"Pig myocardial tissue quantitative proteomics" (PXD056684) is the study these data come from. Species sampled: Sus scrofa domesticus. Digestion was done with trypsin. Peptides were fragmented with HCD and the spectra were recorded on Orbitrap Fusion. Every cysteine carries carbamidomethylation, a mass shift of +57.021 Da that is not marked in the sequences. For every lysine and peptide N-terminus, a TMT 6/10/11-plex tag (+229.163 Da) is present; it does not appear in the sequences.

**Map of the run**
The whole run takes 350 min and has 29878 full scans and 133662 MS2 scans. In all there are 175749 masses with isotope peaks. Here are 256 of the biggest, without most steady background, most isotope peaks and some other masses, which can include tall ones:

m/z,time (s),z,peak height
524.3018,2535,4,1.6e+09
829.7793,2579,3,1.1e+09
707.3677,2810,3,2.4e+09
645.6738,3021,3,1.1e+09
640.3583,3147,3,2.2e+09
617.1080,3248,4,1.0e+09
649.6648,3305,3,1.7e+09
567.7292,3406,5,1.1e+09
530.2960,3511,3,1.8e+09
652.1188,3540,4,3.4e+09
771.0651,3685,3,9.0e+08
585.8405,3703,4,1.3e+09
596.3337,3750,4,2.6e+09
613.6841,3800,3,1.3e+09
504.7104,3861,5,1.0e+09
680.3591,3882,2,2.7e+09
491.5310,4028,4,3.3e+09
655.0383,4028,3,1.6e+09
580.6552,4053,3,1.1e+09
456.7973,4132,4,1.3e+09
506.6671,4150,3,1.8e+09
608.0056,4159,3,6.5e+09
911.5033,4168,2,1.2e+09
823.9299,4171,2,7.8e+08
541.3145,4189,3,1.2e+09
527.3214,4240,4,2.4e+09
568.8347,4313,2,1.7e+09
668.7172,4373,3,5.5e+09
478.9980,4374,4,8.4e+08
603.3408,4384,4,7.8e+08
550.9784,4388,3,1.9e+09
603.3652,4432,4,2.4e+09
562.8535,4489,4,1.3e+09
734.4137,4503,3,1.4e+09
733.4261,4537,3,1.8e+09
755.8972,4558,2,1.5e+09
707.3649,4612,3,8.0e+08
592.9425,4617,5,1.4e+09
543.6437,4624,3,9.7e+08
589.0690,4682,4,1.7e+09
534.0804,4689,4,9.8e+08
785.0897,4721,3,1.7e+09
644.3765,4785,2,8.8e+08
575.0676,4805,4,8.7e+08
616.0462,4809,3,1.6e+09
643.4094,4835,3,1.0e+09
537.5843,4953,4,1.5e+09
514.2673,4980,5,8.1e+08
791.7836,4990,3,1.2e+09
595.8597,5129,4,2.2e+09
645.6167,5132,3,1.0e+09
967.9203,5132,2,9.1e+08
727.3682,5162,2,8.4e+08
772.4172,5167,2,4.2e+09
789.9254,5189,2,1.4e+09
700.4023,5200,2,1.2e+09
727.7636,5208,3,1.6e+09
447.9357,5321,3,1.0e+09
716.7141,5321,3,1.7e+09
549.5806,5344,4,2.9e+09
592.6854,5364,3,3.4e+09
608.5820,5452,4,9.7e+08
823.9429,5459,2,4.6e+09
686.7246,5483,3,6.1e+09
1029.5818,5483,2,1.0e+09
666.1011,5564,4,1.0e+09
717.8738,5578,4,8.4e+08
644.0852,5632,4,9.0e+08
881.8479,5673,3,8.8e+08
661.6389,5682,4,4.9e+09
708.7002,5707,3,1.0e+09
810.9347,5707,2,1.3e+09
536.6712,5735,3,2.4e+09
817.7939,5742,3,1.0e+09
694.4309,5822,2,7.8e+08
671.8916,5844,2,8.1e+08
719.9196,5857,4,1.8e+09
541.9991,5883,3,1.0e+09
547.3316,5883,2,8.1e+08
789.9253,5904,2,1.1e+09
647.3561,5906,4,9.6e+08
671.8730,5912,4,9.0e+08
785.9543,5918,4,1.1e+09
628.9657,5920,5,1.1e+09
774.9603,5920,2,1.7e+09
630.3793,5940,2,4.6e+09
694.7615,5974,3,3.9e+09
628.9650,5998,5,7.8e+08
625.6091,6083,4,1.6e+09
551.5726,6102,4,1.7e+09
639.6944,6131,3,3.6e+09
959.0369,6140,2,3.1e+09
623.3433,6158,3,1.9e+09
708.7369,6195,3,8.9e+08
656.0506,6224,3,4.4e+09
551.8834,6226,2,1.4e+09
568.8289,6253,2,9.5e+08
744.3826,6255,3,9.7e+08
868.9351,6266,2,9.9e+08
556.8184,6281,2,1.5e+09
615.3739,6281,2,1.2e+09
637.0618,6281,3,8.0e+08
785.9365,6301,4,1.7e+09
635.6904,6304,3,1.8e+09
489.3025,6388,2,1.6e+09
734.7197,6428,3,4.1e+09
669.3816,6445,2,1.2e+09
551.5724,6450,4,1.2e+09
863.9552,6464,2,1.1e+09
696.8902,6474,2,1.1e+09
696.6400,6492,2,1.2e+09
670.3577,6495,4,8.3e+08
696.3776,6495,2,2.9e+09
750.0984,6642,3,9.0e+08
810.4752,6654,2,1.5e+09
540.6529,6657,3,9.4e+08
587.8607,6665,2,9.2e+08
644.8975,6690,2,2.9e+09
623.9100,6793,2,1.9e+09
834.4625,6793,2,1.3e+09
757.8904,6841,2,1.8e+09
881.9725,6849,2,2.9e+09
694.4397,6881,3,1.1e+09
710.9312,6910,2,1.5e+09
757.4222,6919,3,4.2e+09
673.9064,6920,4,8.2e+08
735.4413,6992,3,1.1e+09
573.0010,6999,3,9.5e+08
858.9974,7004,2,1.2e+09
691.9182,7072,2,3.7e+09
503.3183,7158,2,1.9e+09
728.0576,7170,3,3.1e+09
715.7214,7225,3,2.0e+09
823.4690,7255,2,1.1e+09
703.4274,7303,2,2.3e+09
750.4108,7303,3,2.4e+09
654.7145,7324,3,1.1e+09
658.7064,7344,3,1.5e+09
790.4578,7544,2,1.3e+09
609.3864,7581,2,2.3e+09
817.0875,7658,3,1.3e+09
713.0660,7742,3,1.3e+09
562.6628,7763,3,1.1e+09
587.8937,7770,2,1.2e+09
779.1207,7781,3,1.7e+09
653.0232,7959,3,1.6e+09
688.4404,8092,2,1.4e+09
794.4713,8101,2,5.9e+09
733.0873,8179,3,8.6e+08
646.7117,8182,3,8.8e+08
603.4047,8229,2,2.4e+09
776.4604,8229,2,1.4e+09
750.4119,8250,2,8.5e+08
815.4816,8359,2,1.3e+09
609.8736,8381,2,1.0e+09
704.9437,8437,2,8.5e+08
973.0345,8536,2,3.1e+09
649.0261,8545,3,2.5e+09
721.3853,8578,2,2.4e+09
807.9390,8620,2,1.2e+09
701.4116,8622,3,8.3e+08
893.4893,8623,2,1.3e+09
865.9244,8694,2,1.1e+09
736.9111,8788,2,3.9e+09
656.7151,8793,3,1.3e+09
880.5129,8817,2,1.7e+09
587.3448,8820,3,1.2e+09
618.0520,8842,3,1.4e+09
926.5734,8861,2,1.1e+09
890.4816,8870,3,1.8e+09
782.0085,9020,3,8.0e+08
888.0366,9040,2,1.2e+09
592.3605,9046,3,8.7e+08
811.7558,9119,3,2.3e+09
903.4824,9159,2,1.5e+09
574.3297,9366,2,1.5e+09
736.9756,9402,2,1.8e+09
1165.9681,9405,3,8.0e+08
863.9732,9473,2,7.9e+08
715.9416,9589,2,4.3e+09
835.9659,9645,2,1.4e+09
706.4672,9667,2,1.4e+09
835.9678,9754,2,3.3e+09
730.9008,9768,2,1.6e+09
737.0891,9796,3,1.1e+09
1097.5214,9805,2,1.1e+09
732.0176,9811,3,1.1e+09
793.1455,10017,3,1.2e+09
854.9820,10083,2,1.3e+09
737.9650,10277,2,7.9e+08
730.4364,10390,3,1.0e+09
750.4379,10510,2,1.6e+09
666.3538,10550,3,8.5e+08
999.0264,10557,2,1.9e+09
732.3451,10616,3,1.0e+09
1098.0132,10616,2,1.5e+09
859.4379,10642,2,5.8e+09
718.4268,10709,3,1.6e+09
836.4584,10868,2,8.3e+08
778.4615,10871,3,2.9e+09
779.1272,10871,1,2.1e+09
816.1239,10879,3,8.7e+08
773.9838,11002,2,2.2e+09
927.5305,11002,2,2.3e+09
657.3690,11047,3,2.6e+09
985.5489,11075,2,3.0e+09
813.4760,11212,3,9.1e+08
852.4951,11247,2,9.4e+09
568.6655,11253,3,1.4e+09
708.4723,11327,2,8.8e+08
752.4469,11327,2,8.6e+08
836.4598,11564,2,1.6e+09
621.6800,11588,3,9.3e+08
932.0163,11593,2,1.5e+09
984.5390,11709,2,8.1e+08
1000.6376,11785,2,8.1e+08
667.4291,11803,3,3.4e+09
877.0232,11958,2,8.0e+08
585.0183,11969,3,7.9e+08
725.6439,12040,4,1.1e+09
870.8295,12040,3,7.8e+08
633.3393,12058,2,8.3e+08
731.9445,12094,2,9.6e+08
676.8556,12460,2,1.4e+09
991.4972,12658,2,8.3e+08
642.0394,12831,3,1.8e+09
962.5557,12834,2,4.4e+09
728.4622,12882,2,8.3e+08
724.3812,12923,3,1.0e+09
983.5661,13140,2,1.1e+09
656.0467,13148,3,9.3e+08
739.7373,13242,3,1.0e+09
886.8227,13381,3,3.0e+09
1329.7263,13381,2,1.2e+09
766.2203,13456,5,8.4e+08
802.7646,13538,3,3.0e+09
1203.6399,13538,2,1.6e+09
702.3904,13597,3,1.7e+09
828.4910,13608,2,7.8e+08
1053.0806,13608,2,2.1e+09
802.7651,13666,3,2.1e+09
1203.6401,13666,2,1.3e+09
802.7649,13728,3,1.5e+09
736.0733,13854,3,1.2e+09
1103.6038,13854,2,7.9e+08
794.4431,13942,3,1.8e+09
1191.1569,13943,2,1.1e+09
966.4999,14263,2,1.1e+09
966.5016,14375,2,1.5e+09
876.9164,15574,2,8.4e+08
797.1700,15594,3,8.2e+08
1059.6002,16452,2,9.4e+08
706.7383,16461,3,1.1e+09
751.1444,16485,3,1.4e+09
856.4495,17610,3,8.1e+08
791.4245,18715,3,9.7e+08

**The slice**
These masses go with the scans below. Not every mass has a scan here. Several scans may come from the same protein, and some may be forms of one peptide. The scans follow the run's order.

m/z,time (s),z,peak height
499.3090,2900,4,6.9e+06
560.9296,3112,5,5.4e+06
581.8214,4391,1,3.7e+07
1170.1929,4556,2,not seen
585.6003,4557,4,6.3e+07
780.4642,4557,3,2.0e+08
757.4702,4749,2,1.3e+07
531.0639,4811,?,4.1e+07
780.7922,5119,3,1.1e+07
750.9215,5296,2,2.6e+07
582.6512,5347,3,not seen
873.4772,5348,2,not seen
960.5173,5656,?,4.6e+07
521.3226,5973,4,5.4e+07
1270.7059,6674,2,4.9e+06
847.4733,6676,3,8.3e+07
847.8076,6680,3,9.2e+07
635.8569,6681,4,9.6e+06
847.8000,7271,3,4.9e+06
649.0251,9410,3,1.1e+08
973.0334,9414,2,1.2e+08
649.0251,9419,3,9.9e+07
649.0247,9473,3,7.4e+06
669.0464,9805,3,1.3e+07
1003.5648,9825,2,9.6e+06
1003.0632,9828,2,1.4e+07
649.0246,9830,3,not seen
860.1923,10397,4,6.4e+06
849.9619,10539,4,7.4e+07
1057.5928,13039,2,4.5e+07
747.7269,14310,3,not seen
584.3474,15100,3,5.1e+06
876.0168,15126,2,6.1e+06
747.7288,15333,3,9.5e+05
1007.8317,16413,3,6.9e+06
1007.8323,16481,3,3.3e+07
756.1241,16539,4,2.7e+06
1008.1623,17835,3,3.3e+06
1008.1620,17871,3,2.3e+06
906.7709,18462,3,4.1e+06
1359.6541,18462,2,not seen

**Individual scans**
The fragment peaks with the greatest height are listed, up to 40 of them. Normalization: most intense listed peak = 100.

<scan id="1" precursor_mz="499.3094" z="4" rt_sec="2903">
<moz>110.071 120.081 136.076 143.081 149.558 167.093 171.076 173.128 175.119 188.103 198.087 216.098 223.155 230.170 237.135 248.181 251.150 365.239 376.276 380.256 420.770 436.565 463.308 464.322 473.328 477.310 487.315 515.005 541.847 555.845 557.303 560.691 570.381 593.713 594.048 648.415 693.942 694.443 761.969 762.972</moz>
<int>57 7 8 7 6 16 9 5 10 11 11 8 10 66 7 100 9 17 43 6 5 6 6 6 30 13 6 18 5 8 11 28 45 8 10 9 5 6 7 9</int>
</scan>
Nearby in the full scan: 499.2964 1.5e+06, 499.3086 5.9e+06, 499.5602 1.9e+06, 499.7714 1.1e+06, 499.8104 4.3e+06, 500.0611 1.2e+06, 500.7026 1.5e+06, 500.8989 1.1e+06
Assigned peaks:
* 110.071 = imm H
* 230.170 = cleaved tag
* 376.276 = y1
* 464.322 = y4(2+)
* 473.328 = y2
* 570.381 = y3
* 648.415 = y7-18(2+)
What it could be:
1) NTVHLSWKPPK	0.90
Protein: Titin (A0A8D1CN76)

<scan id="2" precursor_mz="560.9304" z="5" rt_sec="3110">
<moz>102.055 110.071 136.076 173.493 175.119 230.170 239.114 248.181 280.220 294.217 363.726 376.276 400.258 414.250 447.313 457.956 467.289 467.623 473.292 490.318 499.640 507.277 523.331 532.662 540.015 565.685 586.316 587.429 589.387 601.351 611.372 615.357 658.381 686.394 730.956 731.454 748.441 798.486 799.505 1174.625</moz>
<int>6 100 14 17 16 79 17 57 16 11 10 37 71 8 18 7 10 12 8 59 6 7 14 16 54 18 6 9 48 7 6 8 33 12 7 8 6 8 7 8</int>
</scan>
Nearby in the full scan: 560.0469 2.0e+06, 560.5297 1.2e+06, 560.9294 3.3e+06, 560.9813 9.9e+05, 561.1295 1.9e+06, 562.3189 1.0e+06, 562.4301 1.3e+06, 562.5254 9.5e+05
Assigned peaks:
* 102.055 = imm E
* 110.071 = imm H
* 136.076 = imm Y
* 230.170 = cleaved tag
* 239.114 = internal-TH
* 294.217 = b1(2+)
* 363.726 = y4(2+)
* 376.276 = y1
* 400.258 = b3(2+)
* 414.250 = y5(2+)
* 467.289 = b6(3+)
* 467.623 = b6(3+) M+1
* 473.292 = y2-17
* 490.318 = y2
* 499.640 = b7(3+)
* 532.662 = b8(3+)
* 565.685 = b9(3+)
* 587.429 = b1
* 589.387 = y3
* 601.351 = internal-NKE
* 658.381 = b11(3+)
* 798.486 = b8(2+)
* 799.505 = b3
What it could be:
1) KPDNKEPVVYDTHVNK picked at isotope +1	0.99
Protein: Titin (A0A8D1CN76)

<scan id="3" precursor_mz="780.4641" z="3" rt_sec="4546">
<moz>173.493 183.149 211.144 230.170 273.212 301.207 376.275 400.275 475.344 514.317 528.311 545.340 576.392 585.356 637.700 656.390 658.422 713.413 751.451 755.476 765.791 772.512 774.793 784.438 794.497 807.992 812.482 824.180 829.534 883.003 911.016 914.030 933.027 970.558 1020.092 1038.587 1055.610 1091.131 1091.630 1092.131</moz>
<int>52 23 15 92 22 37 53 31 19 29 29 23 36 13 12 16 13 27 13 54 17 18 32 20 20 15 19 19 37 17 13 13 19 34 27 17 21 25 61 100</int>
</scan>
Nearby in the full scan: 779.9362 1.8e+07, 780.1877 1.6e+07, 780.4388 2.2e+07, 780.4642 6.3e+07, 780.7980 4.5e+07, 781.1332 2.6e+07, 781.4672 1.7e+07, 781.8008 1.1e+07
Assigned peaks:
* 230.170 = cleaved tag
* 273.212 = a1
* 301.207 = b1
* 376.275 = y1
* 400.275 = b2
* 475.344 = y2
* 514.317 = b3
* 528.311 = b9(2+)
* 576.392 = y3
* 585.356 = b4
* 656.390 = b5
* 713.413 = b6
* 772.512 = y5
* 774.793 = prec-17(3+)
* 784.438 = b15(2+)
* 812.482 = b7
* 829.534 = y6
* 933.027 = b18(2+)
* 970.558 = y18(2+)
* 1020.092 = y19(2+)
* 1038.587 = b9-17
* 1055.610 = b9
What it could be:
1) AVNAAGVSRPSATVGPVTVK	0.99
Protein: Titin (A0A8D1CN76)

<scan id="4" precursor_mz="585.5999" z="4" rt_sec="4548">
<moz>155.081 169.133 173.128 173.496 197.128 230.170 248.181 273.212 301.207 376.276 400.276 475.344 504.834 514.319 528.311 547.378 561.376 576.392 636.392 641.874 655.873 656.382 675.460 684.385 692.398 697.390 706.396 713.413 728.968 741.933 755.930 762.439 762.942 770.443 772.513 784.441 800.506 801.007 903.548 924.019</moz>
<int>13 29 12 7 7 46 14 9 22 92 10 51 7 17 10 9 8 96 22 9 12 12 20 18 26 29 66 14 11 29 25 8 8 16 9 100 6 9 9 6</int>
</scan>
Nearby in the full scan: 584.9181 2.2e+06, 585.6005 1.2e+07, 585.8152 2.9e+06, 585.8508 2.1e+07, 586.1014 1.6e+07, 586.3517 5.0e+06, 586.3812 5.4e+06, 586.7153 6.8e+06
Same neutral mass as scan 3, at another charge and at about the same time. The peaks in common include scan 3's b3, b6, b9(2+), b15(2+), y1, y2, y3 and y5.
Assigned peaks:
* 155.081 = internal-GP
* 169.133 = internal-PV-28
* 197.128 = internal-PV
* 230.170 = cleaved tag
* 273.212 = a1
* 301.207 = b1
* 376.276 = y1
* 400.276 = b2
* 475.344 = y2
* 514.319 = b3
* 528.311 = b9(2+)
* 576.392 = y3
* 655.873 = b12(2+)
* 675.460 = y4
* 697.390 = b13-18(2+)
* 706.396 = b13(2+)
* 713.413 = b6
* 755.930 = b14(2+)
* 772.513 = y5
* 784.441 = b15(2+)
* 924.019 = b18-18(2+)
What it could be:
1) AVNAAGVSRPSATVGPVTVK	0.99
Protein: Titin (A0A8D1CN76)

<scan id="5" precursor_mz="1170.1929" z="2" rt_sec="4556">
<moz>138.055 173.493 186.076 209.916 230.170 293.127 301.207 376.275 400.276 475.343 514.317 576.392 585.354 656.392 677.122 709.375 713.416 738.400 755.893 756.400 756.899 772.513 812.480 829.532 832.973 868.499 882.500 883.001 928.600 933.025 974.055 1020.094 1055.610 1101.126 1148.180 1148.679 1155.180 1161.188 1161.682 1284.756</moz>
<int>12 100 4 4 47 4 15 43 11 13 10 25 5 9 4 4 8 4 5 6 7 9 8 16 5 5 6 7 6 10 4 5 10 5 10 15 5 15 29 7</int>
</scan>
Same neutral mass as scan 4, in a different charge state and at about the same time. Recurring here: that scan's b1, b2, b3, b6, y1, y2, y3 and y5.
Assigned peaks:
* 230.170 = cleaved tag
* 301.207 = b1
* 376.275 = y1
* 400.276 = b2
* 475.343 = y2
* 514.317 = b3
* 576.392 = y3
* 585.354 = b4
* 656.392 = b5
* 713.416 = b6
* 772.513 = y5
* 812.480 = b7
* 829.532 = y6
* 832.973 = b16(2+)
* 882.500 = b17(2+)
* 883.001 = b17(2+) M+1
* 928.600 = y7
* 933.025 = b18(2+)
* 974.055 = b19-17(2+)
* 1020.094 = y19(2+)
* 1055.610 = b9
* 1161.188 = prec-18(2+)
* 1161.682 = prec-17(2+)
What it could be:
1) AVNAAGVSRPSATVGPVTVK	0.99
Protein: Titin (A0A8D1CN76)

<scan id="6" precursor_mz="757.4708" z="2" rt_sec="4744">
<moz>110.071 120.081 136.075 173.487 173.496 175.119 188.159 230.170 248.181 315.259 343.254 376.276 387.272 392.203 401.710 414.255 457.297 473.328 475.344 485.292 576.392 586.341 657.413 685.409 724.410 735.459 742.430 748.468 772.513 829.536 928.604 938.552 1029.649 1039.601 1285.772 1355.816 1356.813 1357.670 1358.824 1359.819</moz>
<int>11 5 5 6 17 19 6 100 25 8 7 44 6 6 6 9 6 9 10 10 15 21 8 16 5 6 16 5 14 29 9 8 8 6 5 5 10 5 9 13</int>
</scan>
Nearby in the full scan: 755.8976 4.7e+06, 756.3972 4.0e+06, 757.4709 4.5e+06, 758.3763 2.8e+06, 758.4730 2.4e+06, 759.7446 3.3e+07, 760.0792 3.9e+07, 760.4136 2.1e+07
Compared with scan 3, the neutral mass is about 825.44 Da lighter. Recurring here: that scan's y1, y2, y3, y5 and y6.
Assigned peaks:
* 230.170 = cleaved tag
* 376.276 = y1
* 414.255 = b2
* 457.297 = a3
* 475.344 = y2
* 485.292 = b3
* 576.392 = y3
* 586.341 = b4
* 657.413 = a5
* 685.409 = b5
* 742.430 = b6
* 748.468 = prec-18(2+)
* 772.513 = y5
* 829.536 = y6
* 928.604 = y7
* 938.552 = b8
* 1029.649 = y8
* 1039.601 = b9
What it could be:
1) PSATVGPVTVK	0.99
Protein: Titin (A0A8D1CN76)

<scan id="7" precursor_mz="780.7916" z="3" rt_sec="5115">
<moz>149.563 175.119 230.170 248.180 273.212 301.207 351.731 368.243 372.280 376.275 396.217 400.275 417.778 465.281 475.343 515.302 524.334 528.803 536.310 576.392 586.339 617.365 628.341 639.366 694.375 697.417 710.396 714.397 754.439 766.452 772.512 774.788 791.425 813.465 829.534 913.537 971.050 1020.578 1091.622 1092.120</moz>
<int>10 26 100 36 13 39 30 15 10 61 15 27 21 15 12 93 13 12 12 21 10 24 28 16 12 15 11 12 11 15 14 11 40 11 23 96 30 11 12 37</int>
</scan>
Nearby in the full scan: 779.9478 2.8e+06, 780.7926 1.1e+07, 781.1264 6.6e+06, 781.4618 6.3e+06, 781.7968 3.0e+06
Relative to scan 5, the neutral mass is about 0.98 Da heavier. The peaks in common include scan 5's b1, b2, y1, y2, y3, y5 and y6. Shifted by that mass, divided by the ion's charge: that scan's b3 to 515.302, b4 to 586.339, b6 to 714.397, b7 to 813.465, y19(2+) to 1020.578.
Assigned peaks:
* 230.170 = cleaved tag
* 273.212 = a1
* 301.207 = b1
* 372.280 = a2
* 376.275 = y1
* 400.275 = b2
* 475.343 = y2
* 515.302 = b3
* 528.803 = b9(2+)
* 576.392 = y3
* 586.339 = b4
* 639.366 = b5-18
* 714.397 = b6
* 772.512 = y5
* 774.788 = prec-18(3+)
* 813.465 = b7
* 829.534 = y6
* 913.537 = y17(2+)
* 971.050 = y18(2+)
* 1020.578 = y19(2+)
What it could be:
1) AVN[Deamidated]AAGVSRPSATVGPVTVK	0.99
Protein: Titin (A0A8D1CN76)

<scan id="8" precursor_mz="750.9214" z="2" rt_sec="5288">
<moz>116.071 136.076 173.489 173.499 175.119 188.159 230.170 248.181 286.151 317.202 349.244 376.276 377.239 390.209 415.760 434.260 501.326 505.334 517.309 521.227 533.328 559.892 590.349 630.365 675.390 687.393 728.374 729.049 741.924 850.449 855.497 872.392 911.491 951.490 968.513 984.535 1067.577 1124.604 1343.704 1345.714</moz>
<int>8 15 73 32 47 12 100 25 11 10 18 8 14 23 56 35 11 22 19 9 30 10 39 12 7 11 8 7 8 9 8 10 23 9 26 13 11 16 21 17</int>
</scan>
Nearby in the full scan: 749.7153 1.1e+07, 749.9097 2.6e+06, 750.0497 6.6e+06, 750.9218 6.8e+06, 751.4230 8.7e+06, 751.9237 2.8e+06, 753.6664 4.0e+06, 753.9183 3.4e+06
Assigned peaks:
* 175.119 = y1
* 230.170 = cleaved tag
* 286.151 = y2-17
* 349.244 = a1
* 377.239 = b1
* 434.260 = b2
* 505.334 = a3
* 517.309 = y4
* 533.328 = b3
* 590.349 = b4
* 741.924 = prec-18(2+)
* 855.497 = b7
* 911.491 = y8
* 951.490 = y9-17
* 968.513 = y9
* 984.535 = b8
* 1067.577 = y10
* 1124.604 = y11
What it could be:
1) FGVGPPAETIQR	0.99
Protein: Titin (A0A8D1CN76)
Likely interfering peptide: SLAEGYFDSAGR (2+), giving y4 390.209, b3 501.326, b4 630.365, b6 850.449, y8 872.392

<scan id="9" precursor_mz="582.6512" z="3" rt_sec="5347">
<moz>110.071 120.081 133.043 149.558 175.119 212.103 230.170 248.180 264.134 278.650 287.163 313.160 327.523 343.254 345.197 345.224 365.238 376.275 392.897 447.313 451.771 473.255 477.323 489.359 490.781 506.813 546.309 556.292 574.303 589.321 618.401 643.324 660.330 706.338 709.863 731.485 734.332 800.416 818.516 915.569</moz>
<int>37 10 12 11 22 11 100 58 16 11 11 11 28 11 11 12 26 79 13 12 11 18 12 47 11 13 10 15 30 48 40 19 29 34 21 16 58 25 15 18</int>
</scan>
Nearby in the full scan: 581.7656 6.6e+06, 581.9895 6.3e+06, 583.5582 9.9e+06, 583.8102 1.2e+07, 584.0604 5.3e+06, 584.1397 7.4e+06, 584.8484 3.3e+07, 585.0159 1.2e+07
Assigned peaks:
* 133.043 = imm C(cam)
* 230.170 = cleaved tag
* 345.197 = b1
* 376.275 = y1
* 473.255 = b2
* 489.359 = y2
* 506.813 = y7(2+)
* 546.309 = a3
* 556.292 = b3-18
* 574.303 = b3
* 618.401 = y3
* 706.338 = a4
* 731.485 = y4
* 734.332 = b4
* 818.516 = y5
* 915.569 = y6
What it could be:
1) DQTCPPSIELK	0.90
Protein: Titin (A0A8D1CN76)

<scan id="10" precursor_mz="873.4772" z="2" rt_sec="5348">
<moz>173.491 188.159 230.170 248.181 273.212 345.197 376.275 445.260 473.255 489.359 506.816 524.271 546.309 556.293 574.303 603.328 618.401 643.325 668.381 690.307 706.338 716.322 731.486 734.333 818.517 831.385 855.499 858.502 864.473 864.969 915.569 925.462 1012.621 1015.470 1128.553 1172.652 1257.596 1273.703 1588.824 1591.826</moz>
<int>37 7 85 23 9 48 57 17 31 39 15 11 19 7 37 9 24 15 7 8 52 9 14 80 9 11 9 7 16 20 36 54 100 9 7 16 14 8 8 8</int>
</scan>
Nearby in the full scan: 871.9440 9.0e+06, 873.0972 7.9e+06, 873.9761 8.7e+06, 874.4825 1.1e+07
Same neutral mass as scan 9, at another charge and at about the same time. The peaks in common include scan 9's b4, y1, y2, y3, y4, y5, y6 and y7(2+).
Assigned peaks:
* 230.170 = cleaved tag
* 345.197 = b1
* 376.275 = y1
* 445.260 = a2
* 473.255 = b2
* 489.359 = y2
* 506.816 = y7(2+)
* 524.271 = internal-PPSIE
* 546.309 = a3
* 556.293 = b3-18
* 574.303 = b3
* 618.401 = y3
* 706.338 = a4
* 716.322 = b4-18
* 731.486 = y4
* 734.333 = b4
* 818.517 = y5
* 831.385 = b5
* 864.473 = prec-18(2+)
* 864.969 = prec-17(2+)
* 915.569 = y6
* 1012.621 = y7
* 1015.470 = b7
* 1128.553 = b8
* 1172.652 = y8
* 1257.596 = b9
* 1273.703 = y9
What it could be:
1) DQTCPPSIELK	0.99
Protein: Titin (A0A8D1CN76)

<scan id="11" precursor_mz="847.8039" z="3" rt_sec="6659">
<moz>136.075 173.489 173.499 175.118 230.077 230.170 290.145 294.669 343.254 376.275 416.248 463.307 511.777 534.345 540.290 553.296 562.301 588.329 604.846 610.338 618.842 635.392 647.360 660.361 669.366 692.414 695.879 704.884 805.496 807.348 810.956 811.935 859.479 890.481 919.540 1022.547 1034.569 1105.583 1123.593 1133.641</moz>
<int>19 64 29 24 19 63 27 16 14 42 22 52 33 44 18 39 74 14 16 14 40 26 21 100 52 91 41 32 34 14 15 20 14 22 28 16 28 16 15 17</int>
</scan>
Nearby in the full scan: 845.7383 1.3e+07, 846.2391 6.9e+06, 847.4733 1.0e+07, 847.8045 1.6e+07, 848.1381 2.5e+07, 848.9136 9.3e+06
Assigned peaks:
* 136.075 = imm Y
* 230.077 = internal-N[Deamidated]N
* 230.170 = cleaved tag
* 294.669 = b3(2+)
* 376.275 = y1
* 463.307 = y2
* 511.777 = b7(2+)
* 534.345 = y3
* 553.296 = b8-18(2+)
* 562.301 = b8(2+)
* 588.329 = b3
* 618.842 = b9(2+)
* 635.392 = y4
* 660.361 = b10-18(2+)
* 669.366 = b10(2+)
* 692.414 = y5
* 695.879 = b11-18(2+)
* 704.884 = b11(2+)
* 805.496 = y6
* 811.935 = b13(2+)
* 859.479 = b6
* 919.540 = y7
* 1022.547 = b7
* 1034.569 = y8
* 1105.583 = b8-18
* 1123.593 = b8
* 1133.641 = y9
What it could be:
1) RSDTGLYTITAVN[Deamidated]NLGTASK	0.99
Protein: Titin (A0A8D1CN76)

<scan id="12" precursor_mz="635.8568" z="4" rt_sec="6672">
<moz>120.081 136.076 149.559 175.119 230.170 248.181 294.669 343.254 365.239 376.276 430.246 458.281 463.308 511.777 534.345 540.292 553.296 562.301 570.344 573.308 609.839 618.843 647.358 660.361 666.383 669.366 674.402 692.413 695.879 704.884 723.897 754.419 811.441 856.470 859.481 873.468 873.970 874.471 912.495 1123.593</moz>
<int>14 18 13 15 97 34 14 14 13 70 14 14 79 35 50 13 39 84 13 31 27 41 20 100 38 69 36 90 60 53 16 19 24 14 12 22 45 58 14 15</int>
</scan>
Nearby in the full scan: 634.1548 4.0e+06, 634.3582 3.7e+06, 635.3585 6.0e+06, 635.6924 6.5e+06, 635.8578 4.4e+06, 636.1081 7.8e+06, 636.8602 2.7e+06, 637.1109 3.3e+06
Against scan 11, the neutral mass is about 0.99 Da lighter. The peaks in common include scan 11's b8(2+), b9(2+), b10(2+), b11(2+), y1, y2, y3 and y5. Moved by the same mass, divided by the ion's charge: scan 11's b13(2+) to 811.441.
Assigned peaks:
* 136.076 = imm Y
* 230.170 = cleaved tag
* 294.669 = b3(2+)
* 376.276 = y1
* 430.246 = b6(2+)
* 463.308 = y2
* 511.777 = b7(2+)
* 534.345 = y3
* 553.296 = b8-18(2+)
* 562.301 = b8(2+)
* 609.839 = b9-18(2+)
* 618.843 = b9(2+)
* 660.361 = b10-18(2+)
* 669.366 = b10(2+)
* 674.402 = y5-18
* 692.413 = y5
* 695.879 = b11-18(2+)
* 704.884 = b11(2+)
* 754.419 = b12(2+)
* 811.441 = b13(2+)
* 859.481 = b6
* 1123.593 = b8
What it could be:
1) RSDTGLYTITAVNNLGTASK	0.99
Protein: Titin (A0A8D1CN76)

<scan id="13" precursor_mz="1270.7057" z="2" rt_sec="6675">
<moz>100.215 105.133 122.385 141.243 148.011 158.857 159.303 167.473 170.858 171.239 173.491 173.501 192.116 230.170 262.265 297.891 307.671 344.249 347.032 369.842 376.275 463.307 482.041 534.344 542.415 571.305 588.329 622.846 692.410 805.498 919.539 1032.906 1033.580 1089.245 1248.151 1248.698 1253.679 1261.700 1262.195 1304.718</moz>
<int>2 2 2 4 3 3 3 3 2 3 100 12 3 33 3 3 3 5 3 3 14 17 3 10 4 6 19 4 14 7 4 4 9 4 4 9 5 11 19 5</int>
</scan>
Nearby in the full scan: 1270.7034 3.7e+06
Same neutral mass as scan 12, in a different charge state and at about the same time. The peaks in common include scan 12's y1, y2, y3 and y5.
Assigned peaks:
* 230.170 = cleaved tag
* 376.275 = y1
* 463.307 = y2
* 534.344 = y3
* 571.305 = b3-17
* 588.329 = b3
* 692.410 = y5
* 805.498 = y6
* 919.539 = y7
* 1033.580 = y8
* 1261.700 = prec-18(2+)
* 1262.195 = prec-17(2+)
What it could be:
1) RSDTGLYTITAVNNLGTASK	0.90
Protein: Titin (A0A8D1CN76)

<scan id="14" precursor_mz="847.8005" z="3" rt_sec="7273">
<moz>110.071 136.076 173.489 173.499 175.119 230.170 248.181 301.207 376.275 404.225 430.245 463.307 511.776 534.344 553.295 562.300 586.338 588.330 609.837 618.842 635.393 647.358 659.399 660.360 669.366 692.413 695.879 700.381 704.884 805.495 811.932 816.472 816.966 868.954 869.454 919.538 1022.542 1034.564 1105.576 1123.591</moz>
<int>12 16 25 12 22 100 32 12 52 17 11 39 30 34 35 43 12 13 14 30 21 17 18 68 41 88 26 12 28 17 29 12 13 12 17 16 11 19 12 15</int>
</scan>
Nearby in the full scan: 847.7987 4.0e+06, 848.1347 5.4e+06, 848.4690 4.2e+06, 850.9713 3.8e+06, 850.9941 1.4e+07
The same precursor as scan 11, but 10 min later. Shared peaks include that scan's y1, y2, y3, y4, y5, y6, y7 and y8.
Assigned peaks:
* 136.076 = imm Y
* 230.170 = cleaved tag
* 376.275 = y1
* 430.245 = b6(2+)
* 463.307 = y2
* 511.776 = b7(2+)
* 534.344 = y3
* 553.295 = b8-18(2+)
* 562.300 = b8(2+)
* 588.330 = b3
* 609.837 = b9-18(2+)
* 618.842 = b9(2+)
* 635.393 = y4
* 660.360 = b10-18(2+)
* 669.366 = b10(2+)
* 692.413 = y5
* 695.879 = b11-18(2+)
* 704.884 = b11(2+)
* 805.495 = y6
* 811.932 = b13(2+)
* 868.954 = b14(2+)
* 869.454 = b14(2+) M+1
* 919.538 = y7
* 1022.542 = b7
* 1034.564 = y8
* 1105.576 = b8-18
* 1123.591 = b8
What it could be:
1) RSDTGLYTITAVN[Deamidated]NLGTASK	0.98
Protein: Titin (A0A8D1CN76)

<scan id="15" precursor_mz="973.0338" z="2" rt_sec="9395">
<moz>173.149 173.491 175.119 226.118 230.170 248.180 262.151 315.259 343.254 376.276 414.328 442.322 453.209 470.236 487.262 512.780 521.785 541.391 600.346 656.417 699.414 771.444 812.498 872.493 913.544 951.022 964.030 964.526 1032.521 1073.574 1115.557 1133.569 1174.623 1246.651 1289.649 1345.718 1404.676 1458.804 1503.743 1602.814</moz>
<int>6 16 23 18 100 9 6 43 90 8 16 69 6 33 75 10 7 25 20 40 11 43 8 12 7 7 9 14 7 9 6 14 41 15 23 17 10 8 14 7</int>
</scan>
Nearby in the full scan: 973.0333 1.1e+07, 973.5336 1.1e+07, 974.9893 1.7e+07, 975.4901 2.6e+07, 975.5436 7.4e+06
Assigned peaks:
* 175.119 = y1
* 226.118 = internal-PQ
* 230.170 = cleaved tag
* 262.151 = y2
* 315.259 = a1
* 343.254 = b1
* 414.328 = a2
* 442.322 = b2
* 470.236 = y4-17
* 487.262 = y4
* 541.391 = b3
* 600.346 = y5
* 656.417 = b4
* 699.414 = y6
* 771.444 = b5
* 812.498 = y7
* 872.493 = b6
* 913.544 = y8
* 964.030 = prec-18(2+)
* 964.526 = prec-17(2+)
* 1032.521 = b7
* 1073.574 = y9
* 1115.557 = b8-18
* 1133.569 = b8
* 1174.623 = y10
* 1246.651 = b9
* 1289.649 = y11
* 1345.718 = b10
* 1404.676 = y12
* 1458.804 = b11
* 1503.743 = y13
* 1602.814 = y14
What it could be:
1) LVVDDTCTLVIPQSR	0.99
Protein: Titin (A0A8D1CN76)

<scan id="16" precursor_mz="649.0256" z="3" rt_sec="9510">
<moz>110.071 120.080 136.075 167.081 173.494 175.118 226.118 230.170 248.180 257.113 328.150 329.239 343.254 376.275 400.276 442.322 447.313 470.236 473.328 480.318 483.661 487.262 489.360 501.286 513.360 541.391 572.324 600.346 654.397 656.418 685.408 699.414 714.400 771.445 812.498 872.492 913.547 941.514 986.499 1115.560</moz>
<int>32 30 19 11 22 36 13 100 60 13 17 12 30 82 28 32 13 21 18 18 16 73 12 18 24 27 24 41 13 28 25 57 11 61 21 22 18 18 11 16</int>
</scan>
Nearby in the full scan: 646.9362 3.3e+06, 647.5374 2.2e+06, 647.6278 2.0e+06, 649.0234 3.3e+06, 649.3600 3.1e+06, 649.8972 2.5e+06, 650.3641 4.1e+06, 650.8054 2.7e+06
The same neutral mass as scan 15, in a different charge state, but 2 min later. Recurring here: that scan's b5, b6, y1, y4, y5, y6, y7 and y8.
Assigned peaks:
* 175.118 = y1
* 226.118 = internal-PQ
* 230.170 = cleaved tag
* 343.254 = b1
* 442.322 = b2
* 470.236 = y4-17
* 487.262 = y4
* 541.391 = b3
* 600.346 = y5
* 656.418 = b4
* 699.414 = y6
* 771.445 = b5
* 812.498 = y7
* 872.492 = b6
* 913.547 = y8
* 1115.560 = b8-18
What it could be:
1) LVVDDTCTLVIPQSR	0.99
Protein: Titin (A0A8D1CN76)

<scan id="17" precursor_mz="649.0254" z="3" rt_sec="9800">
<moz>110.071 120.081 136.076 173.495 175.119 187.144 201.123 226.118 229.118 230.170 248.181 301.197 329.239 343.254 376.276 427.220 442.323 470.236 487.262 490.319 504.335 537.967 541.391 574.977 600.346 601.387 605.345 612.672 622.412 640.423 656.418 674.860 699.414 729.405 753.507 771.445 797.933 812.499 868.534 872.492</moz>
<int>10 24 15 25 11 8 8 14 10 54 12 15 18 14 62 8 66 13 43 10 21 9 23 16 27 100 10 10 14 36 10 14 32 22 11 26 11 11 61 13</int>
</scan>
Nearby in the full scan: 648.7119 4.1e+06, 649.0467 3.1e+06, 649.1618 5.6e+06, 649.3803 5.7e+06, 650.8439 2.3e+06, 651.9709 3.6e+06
Same precursor as scan 16, but 5 min later. Recurring here: scan 16's b4, b5, b6, y1, y4, y5, y6 and y7.
Assigned peaks:
* 175.119 = y1
* 230.170 = cleaved tag
* 343.254 = b1
* 442.323 = b2
* 470.236 = y4-17
* 487.262 = y4
* 541.391 = b3
* 600.346 = y5
* 656.418 = b4
* 699.414 = y6
* 771.445 = b5
* 812.499 = y7
* 872.492 = b6
What it could be:
1) LVVDDTCTLVIPQSR	0.99
Protein: Titin (A0A8D1CN76)

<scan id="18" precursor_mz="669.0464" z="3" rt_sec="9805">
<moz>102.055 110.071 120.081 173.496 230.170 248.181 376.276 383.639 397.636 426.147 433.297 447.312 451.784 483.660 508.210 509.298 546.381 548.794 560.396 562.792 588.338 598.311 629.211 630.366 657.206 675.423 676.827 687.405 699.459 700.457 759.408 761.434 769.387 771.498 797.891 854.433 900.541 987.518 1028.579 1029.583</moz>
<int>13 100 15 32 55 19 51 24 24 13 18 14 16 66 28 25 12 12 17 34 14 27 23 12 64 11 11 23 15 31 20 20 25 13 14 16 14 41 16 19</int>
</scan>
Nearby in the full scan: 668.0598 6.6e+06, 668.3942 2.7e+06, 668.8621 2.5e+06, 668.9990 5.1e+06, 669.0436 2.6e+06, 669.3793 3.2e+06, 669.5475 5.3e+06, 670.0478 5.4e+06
Assigned peaks:
* 102.055 = imm E
* 230.170 = cleaved tag
* 376.276 = y1
* 700.457 = y4
What it could be:
1) LLTTCECVVPNLK	0.60
Protein: Titin (A0A8D1CN76), if the peptide is right

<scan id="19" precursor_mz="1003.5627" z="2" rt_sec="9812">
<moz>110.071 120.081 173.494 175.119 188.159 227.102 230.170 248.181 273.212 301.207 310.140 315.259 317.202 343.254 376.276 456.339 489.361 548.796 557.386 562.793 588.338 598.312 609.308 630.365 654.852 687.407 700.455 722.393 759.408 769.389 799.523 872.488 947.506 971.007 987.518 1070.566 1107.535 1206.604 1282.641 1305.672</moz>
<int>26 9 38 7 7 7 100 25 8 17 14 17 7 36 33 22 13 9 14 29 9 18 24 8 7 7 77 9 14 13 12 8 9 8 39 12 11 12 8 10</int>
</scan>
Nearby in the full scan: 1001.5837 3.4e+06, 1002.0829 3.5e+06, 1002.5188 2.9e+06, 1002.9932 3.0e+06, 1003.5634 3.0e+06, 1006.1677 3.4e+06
Assigned peaks:
* 230.170 = cleaved tag
* 315.259 = a1
* 343.254 = b1
* 376.276 = y1
* 456.339 = b2
* 489.361 = y2
* 557.386 = b3
* 700.455 = y4
* 799.523 = y5
* 947.506 = b6
* 1107.535 = b7
* 1206.604 = b8
* 1305.672 = b9
What it could be:
1) LLTTCECVVPNLK picked at isotope +1	0.99
Protein: Titin (A0A8D1CN76)

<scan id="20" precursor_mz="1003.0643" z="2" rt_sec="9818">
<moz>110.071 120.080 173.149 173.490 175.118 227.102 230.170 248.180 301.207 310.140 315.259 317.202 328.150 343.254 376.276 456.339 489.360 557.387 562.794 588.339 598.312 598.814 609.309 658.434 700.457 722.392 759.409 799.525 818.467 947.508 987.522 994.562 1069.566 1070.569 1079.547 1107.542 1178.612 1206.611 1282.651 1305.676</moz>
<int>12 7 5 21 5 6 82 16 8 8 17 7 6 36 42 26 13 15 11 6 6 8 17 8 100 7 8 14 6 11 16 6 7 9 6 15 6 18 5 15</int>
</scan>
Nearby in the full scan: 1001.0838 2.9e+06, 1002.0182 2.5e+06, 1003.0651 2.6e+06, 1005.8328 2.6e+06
Assigned peaks:
* 230.170 = cleaved tag
* 315.259 = a1
* 343.254 = b1
* 376.276 = y1
* 456.339 = b2
* 489.360 = y2
* 557.387 = b3
* 658.434 = b4
* 700.457 = y4
* 799.525 = y5
* 818.467 = b5
* 947.508 = b6
* 1079.547 = a7
* 1107.542 = b7
* 1178.612 = a8
* 1206.611 = b8
* 1305.676 = b9
What it could be:
1) LLTTCECVVPNLK	0.99
Protein: Titin (A0A8D1CN76)

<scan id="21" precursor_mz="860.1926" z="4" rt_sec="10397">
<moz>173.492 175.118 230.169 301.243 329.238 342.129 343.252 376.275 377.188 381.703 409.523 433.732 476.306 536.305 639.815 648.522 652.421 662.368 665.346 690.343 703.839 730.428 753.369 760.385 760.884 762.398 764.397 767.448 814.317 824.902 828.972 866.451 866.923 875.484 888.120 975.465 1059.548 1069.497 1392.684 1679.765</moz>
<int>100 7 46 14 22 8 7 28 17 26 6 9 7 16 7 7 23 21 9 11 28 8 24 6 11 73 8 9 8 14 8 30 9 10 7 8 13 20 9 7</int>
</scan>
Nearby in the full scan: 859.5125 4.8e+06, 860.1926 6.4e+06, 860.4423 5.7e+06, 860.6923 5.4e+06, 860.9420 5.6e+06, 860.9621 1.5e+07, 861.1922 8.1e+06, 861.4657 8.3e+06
Assigned peaks:
* 230.169 = cleaved tag
* 342.129 = internal-PED
* 376.275 = y1
* 377.188 = b5(2+)
* 381.703 = y4(2+)
* 433.732 = b6(2+)
* 536.305 = y2
* 639.815 = b10(2+)
* 665.346 = y3
* 703.839 = b11(2+)
* 753.369 = b5
* 760.385 = b12(2+)
* 760.884 = b12(2+) M+1
* 762.398 = y4
* 824.902 = b13(2+)
* 866.451 = b6
* 875.484 = y5
* 975.465 = b16(2+)
What it could be:
1) DGVHDIPEDAQLETAENSSVIIIPECK	0.90
Protein: Titin (A0A8D1CN76)
Likely interfering peptide: VFADYEDYIK (2+), giving b2 476.306, y3 652.421, b4 662.368, y4 767.448, y6 1059.548, b7 1069.497, y9 1392.684

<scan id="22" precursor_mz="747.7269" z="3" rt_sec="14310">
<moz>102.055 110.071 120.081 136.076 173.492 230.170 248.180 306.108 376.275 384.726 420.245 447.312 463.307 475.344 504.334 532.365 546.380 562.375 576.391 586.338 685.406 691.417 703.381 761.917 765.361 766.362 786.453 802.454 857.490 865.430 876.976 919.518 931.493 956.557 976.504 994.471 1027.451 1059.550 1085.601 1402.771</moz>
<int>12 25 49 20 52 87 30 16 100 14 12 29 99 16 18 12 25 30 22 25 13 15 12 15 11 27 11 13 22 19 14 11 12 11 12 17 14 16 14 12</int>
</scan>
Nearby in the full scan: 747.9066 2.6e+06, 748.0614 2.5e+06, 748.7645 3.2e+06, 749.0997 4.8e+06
Assigned peaks:
* 102.055 = imm E
* 120.081 = imm F
* 230.170 = cleaved tag
* 376.275 = y1
* 447.312 = y2
* 546.380 = y3
* 766.362 = b4
* 865.430 = b5
* 994.471 = b6
What it could be:
1) EFMEVEEGTDVSIVAK	0.90
Protein: Titin (A0A8D1CN76)
Likely interfering peptide: LGADVTAVEFLGHVGGIGIDM[Oxidation]EVSK (4+), giving y2 463.307, y3 562.375, b4 586.338, b5 685.406, y4 691.417, b6 786.453, b7 857.490, b8 956.557, b9 1085.601, b12 1402.771

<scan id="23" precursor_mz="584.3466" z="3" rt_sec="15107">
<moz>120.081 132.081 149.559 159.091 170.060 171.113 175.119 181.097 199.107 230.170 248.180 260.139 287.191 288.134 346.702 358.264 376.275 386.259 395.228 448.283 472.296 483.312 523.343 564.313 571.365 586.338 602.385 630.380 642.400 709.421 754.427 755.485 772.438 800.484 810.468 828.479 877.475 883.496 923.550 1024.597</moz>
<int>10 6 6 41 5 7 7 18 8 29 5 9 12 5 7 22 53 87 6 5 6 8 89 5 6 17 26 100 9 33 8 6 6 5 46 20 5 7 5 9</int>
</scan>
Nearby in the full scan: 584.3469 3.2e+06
Assigned peaks:
* 120.081 = imm F
* 159.091 = imm W
* 171.113 = internal-PT-28
* 181.097 = internal-PT-18
* 199.107 = internal-PT
* 230.170 = cleaved tag
* 260.139 = internal-TW-28
* 287.191 = b1
* 288.134 = internal-TW
* 346.702 = y3-17(2+)
* 358.264 = a2
* 376.275 = y1
* 386.259 = b2
* 483.312 = b3
* 523.343 = y2
* 602.385 = a4
* 630.380 = b4
* 709.421 = y3
* 800.484 = a6
* 810.468 = y4
* 828.479 = b6
* 923.550 = y5
* 1024.597 = y6
What it could be:
1) GVPFPTLTWFK	0.99
Protein: Titin (A0A8D1CN76)

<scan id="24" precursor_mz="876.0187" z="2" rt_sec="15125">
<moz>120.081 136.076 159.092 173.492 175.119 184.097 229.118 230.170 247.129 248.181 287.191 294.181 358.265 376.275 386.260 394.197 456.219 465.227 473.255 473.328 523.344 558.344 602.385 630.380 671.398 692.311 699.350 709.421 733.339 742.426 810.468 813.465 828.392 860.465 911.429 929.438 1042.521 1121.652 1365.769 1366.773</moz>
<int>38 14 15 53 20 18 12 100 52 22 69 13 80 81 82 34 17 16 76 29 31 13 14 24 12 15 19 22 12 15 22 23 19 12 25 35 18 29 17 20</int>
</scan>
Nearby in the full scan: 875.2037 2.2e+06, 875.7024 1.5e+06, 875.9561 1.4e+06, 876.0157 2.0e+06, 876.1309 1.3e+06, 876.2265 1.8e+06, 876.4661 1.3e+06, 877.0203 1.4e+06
The same neutral mass as scan 23, at another charge and at about the same time. Recurring here: that scan's b1, b2, b4, y1, y2, y3 and y4.
Assigned peaks:
* 120.081 = imm F
* 159.092 = imm W
* 230.170 = cleaved tag
* 287.191 = b1
* 358.265 = a2
* 376.275 = y1
* 386.260 = b2
* 523.344 = y2
* 602.385 = a4
* 630.380 = b4
* 709.421 = y3
* 810.468 = y4
* 1121.652 = y7
* 1365.769 = y9
* 1366.773 = y9 M+1
What it could be:
1) GVPFPTLTWFK	0.99
Protein: Titin (A0A8D1CN76)

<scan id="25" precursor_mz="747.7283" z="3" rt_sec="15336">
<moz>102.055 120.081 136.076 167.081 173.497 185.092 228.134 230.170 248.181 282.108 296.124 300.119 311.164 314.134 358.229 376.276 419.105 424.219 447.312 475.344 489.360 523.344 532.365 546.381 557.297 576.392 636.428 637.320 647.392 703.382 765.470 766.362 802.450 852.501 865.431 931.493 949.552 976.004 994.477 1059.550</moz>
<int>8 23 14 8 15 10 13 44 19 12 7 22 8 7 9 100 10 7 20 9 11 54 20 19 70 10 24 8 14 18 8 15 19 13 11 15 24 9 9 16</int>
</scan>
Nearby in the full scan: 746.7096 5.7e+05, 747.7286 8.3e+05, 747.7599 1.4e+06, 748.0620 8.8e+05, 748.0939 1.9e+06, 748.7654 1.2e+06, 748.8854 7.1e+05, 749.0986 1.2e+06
The same precursor as scan 22, but 17 min later. Shared peaks include that scan's b4, b5, b6, y1, y2 and y3.
Assigned peaks:
* 102.055 = imm E
* 120.081 = imm F
* 230.170 = cleaved tag
* 376.276 = y1
* 447.312 = y2
* 546.381 = y3
* 637.320 = b3
* 766.362 = b4
* 865.431 = b5
* 994.477 = b6
What it could be:
1) EFMEVEEGTDVSIVAK	0.90
Protein: Titin (A0A8D1CN76)

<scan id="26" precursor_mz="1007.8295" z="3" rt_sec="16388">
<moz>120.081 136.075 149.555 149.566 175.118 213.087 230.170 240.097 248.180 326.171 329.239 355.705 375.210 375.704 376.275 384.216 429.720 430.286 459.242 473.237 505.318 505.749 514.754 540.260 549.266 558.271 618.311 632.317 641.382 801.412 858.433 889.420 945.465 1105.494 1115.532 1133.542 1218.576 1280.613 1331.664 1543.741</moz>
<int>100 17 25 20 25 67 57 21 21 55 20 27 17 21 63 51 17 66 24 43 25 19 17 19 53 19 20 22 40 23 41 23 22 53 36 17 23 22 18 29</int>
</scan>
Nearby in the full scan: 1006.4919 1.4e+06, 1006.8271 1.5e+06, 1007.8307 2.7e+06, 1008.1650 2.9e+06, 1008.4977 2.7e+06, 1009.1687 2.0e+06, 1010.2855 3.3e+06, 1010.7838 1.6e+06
Assigned peaks:
* 120.081 = imm F
* 136.075 = imm Y
* 175.118 = y1
* 213.087 = internal-PD
* 230.170 = cleaved tag
* 326.171 = internal-PDL
* 329.239 = b1
* 430.286 = b2
* 632.317 = y4
* 641.382 = b4
* 801.412 = b5
* 858.433 = b6
* 889.420 = y6
* 945.465 = b7
* 1105.494 = y8
* 1115.532 = b9-18
* 1133.542 = b9
* 1218.576 = y9
* 1280.613 = b10
* 1331.664 = y10
* 1543.741 = y12
What it could be:
1) VTPNCGSTSFVVPDLISEQEYFFR	0.99
Protein: Titin (A0A8D1CN76)

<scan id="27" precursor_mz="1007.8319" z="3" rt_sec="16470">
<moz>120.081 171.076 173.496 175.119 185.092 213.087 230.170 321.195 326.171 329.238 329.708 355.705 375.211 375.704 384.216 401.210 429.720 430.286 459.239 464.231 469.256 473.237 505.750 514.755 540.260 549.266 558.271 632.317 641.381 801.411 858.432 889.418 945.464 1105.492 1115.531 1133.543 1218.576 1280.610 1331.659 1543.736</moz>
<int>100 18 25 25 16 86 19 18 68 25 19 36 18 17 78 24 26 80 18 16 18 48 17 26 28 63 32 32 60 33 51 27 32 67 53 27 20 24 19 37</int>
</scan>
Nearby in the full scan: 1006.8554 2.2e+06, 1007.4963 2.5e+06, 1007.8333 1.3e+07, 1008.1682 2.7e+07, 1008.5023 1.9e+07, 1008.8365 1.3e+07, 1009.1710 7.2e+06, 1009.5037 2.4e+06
The same precursor as scan 26. The peaks in common include scan 26's b10, y1, y4, y6, y8, y9, y10 and y12.
Assigned peaks:
* 120.081 = imm F
* 175.119 = y1
* 185.092 = internal-PD-28
* 213.087 = internal-PD
* 230.170 = cleaved tag
* 326.171 = internal-PDL
* 329.238 = b1
* 430.286 = b2
* 469.256 = y3
* 632.317 = y4
* 641.381 = b4
* 801.411 = b5
* 858.432 = b6
* 889.418 = y6
* 945.464 = b7
* 1105.492 = y8
* 1115.531 = b9-18
* 1133.543 = b9
* 1218.576 = y9
* 1280.610 = b10
* 1331.659 = y10
* 1543.736 = y12
What it could be:
1) VTPNCGSTSFVVPDLISEQEYFFR	0.99
Protein: Titin (A0A8D1CN76)

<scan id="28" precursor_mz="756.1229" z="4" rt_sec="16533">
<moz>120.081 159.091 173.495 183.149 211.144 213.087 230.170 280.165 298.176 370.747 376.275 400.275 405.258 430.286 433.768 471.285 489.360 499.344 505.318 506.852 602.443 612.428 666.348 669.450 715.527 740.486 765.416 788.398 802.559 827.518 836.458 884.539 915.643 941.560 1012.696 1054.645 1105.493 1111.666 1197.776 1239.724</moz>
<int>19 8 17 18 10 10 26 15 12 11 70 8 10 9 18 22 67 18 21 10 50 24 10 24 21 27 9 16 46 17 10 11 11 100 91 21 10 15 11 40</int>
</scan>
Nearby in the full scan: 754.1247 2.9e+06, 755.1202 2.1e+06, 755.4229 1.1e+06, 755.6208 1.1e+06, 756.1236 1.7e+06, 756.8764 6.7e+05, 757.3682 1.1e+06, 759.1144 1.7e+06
Assigned peaks:
* 120.081 = imm F
* 230.170 = cleaved tag
* 430.286 = b2
* 499.344 = a3
* 666.348 = y10(2+)
* 1105.493 = y8
What it could be:
1) VTPNCGSTSFVVPDLISEQEYFFR	0.60
Protein: Titin (A0A8D1CN76), if the peptide is right

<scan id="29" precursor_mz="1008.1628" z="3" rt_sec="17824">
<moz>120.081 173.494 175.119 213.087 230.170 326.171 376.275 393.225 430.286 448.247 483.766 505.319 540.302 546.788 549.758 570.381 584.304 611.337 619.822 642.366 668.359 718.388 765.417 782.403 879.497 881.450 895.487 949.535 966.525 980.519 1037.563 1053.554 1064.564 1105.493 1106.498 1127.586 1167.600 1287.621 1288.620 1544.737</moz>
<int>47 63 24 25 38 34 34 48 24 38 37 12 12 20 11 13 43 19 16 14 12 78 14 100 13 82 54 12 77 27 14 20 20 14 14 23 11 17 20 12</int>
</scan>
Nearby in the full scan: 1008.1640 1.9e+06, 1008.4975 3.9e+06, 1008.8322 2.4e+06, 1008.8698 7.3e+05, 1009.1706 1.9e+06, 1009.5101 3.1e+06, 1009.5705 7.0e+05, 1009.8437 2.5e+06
Relative to scan 27, this peptide measures about 0.99 Da heavier. Shared peaks include that scan's b2, y1 and y8. Shifted by that mass: that scan's b4 to 642.366.
Assigned peaks:
* 120.081 = imm F
* 175.119 = y1
* 230.170 = cleaved tag
* 430.286 = b2
* 642.366 = b4
* 1105.493 = y8
* 1106.498 = y8 M+1
What it could be:
1) VTPN[Deamidated]CGSTSFVVPDLISEQEYFFR	0.55
Protein: Titin (A0A8D1CN76), if the peptide is right

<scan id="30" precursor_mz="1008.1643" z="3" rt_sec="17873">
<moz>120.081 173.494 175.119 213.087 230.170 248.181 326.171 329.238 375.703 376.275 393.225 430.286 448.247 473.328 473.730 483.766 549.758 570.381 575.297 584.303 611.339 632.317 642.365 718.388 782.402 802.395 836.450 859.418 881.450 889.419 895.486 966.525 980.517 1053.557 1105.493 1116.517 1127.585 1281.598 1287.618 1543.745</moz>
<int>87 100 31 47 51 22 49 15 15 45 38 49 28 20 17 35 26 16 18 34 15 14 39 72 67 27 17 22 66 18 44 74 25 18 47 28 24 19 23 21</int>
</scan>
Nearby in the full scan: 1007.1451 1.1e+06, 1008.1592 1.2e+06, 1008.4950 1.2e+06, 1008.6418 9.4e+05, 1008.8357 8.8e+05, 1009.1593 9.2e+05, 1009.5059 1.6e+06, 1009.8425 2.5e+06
Relative to scan 27, the neutral mass is about 1.00 Da heavier. Recurring here: that scan's b1, b2, y1, y4, y6, y8 and y12. Moved by the same mass: that scan's b4 to 642.365, b5 to 802.395, b6 to 859.418, b10 to 1281.598.
Assigned peaks:
* 120.081 = imm F
* 175.119 = y1
* 230.170 = cleaved tag
* 326.171 = internal-PDL
* 329.238 = b1
* 430.286 = b2
* 632.317 = y4
* 642.365 = b4
* 802.395 = b5
* 859.418 = b6
* 889.419 = y6
* 1105.493 = y8
* 1116.517 = b9-18
* 1281.598 = b10
* 1543.745 = y12
What it could be:
1) VTPN[Deamidated]CGSTSFVVPDLISEQEYFFR	0.90
Protein: Titin (A0A8D1CN76)

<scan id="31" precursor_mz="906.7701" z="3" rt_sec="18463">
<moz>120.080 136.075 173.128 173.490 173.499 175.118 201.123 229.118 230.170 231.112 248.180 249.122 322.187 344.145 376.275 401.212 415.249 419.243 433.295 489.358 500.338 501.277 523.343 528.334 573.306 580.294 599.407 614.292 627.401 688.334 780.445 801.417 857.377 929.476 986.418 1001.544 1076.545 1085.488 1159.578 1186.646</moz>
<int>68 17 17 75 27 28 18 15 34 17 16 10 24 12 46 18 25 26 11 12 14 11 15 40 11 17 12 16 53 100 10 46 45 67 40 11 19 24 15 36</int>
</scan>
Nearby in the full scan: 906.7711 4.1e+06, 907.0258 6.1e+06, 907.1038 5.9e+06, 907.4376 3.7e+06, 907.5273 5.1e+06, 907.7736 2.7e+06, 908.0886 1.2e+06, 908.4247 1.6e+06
Assigned peaks:
* 120.080 = imm F
* 136.075 = imm Y
* 173.128 = internal-TV-28
* 175.118 = y1
* 201.123 = internal-TV
* 229.118 = internal-VE
* 230.170 = cleaved tag
* 231.112 = internal-FT-18
* 249.122 = internal-FT
* 322.187 = y2
* 344.145 = internal-VED
* 573.306 = b3
* 614.292 = y4
* 688.334 = b4
* 801.417 = b5
* 857.377 = y7
* 929.476 = b6
* 986.418 = y8
* 1076.545 = b7
* 1085.488 = y9
* 1159.578 = b8-18
What it could be:
1) DVEDLQFTVEDLVEGGEYEFR	0.99
Protein: Titin (A0A8D1CN76)
Likely interfering peptide: GQLVPLETVLDMLR (2+), giving b2 415.249, y3 419.243, b3 528.334, b4 627.401, y10 1186.646

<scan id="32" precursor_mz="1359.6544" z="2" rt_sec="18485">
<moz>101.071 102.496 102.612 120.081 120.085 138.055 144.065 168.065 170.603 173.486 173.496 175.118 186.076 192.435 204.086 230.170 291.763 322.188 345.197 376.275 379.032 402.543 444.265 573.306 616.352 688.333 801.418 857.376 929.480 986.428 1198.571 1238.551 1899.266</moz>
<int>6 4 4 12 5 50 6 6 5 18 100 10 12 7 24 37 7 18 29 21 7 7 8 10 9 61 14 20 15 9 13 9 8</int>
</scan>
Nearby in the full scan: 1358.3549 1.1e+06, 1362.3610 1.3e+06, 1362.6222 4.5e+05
The same neutral mass as scan 31, at another charge and at about the same time. The peaks in common include that scan's b3, b4, b5, b6, y1, y2, y7 and y8.
Assigned peaks:
* 101.071 = imm Q
* 120.081 = imm F
* 175.118 = y1
* 230.170 = cleaved tag
* 322.188 = y2
* 345.197 = b1
* 444.265 = b2
* 573.306 = b3
* 688.333 = b4
* 801.418 = b5
* 857.376 = y7
* 929.480 = b6
* 986.428 = y8
* 1198.571 = y10
What it could be:
1) DVEDLQFTVEDLVEGGEYEFR	0.99
Protein: Titin (A0A8D1CN76)

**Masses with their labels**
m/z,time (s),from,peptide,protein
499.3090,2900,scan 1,NTVHLSWKPPK,Titin (A0A8D1CN76)
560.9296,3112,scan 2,KPDNKEPVVYDTHVNK picked at isotope +1,Titin (A0A8D1CN76)
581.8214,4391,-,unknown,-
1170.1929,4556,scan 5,AVNAAGVSRPSATVGPVTVK,Titin (A0A8D1CN76)
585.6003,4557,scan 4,AVNAAGVSRPSATVGPVTVK,Titin (A0A8D1CN76)
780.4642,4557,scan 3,AVNAAGVSRPSATVGPVTVK,Titin (A0A8D1CN76)
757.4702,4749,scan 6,PSATVGPVTVK,Titin (A0A8D1CN76)
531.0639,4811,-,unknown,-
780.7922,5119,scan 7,AVN[Deamidated]AAGVSRPSATVGPVTVK,Titin (A0A8D1CN76)
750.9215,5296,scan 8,FGVGPPAETIQR,Titin (A0A8D1CN76)
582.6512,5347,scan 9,DQTCPPSIELK,Titin (A0A8D1CN76)
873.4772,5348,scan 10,DQTCPPSIELK,Titin (A0A8D1CN76)
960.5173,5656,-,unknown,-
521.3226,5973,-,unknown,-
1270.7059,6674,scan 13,RSDTGLYTITAVNNLGTASK,Titin (A0A8D1CN76)
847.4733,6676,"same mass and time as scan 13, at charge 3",RSDTGLYTITAVNNLGTASK,Titin (A0A8D1CN76)
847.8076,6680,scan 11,RSDTGLYTITAVN[Deamidated]NLGTASK,Titin (A0A8D1CN76)
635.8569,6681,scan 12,RSDTGLYTITAVNNLGTASK,Titin (A0A8D1CN76)
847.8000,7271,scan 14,RSDTGLYTITAVN[Deamidated]NLGTASK,Titin (A0A8D1CN76)
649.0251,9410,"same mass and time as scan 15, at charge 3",LVVDDTCTLVIPQSR,Titin (A0A8D1CN76)
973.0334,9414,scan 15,LVVDDTCTLVIPQSR,Titin (A0A8D1CN76)
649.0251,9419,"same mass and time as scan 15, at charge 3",LVVDDTCTLVIPQSR,Titin (A0A8D1CN76)
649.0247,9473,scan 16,LVVDDTCTLVIPQSR,Titin (A0A8D1CN76)
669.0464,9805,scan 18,LLTTCECVVPNLK (uncertain),"Titin (A0A8D1CN76), if the peptide is right"
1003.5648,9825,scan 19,LLTTCECVVPNLK picked at isotope +1,Titin (A0A8D1CN76)
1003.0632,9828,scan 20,LLTTCECVVPNLK,Titin (A0A8D1CN76)
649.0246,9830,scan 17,LVVDDTCTLVIPQSR,Titin (A0A8D1CN76)
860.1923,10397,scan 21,DGVHDIPEDAQLETAENSSVIIIPECK,Titin (A0A8D1CN76)
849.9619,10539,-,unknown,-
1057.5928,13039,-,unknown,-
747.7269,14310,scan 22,EFMEVEEGTDVSIVAK,Titin (A0A8D1CN76)
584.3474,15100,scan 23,GVPFPTLTWFK,Titin (A0A8D1CN76)
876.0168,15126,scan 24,GVPFPTLTWFK,Titin (A0A8D1CN76)
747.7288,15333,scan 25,EFMEVEEGTDVSIVAK,Titin (A0A8D1CN76)
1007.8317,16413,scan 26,VTPNCGSTSFVVPDLISEQEYFFR,Titin (A0A8D1CN76)
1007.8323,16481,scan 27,VTPNCGSTSFVVPDLISEQEYFFR,Titin (A0A8D1CN76)
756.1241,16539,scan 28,VTPNCGSTSFVVPDLISEQEYFFR (uncertain),"Titin (A0A8D1CN76), if the peptide is right"
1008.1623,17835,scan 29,VTPN[Deamidated]CGSTSFVVPDLISEQEYFFR (uncertain),"Titin (A0A8D1CN76), if the peptide is right"
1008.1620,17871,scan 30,VTPN[Deamidated]CGSTSFVVPDLISEQEYFFR,Titin (A0A8D1CN76)
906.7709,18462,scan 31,DVEDLQFTVEDLVEGGEYEFR,Titin (A0A8D1CN76)
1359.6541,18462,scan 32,DVEDLQFTVEDLVEGGEYEFR,Titin (A0A8D1CN76)

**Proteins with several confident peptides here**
- Scans 1, 2, 3, 4, 5, 6, 7, 8, 9, 10, 11, 12, 13, 14, 15, 16, 17, 19, 20, 21, 22, 23, 24, 25, 26, 27, 30, 31 and 32: 14 peptides of Titin (A0A8D1CN76). These scans cover residues 9357-9369, 9453-9479, 9558-9581, 9588-9599, 9623-9633, 9667-9687, 9690-9736, 9739-9749 and 9754-9804 of its 27023 residues. Scans 18, 28 and 29 may belong here too.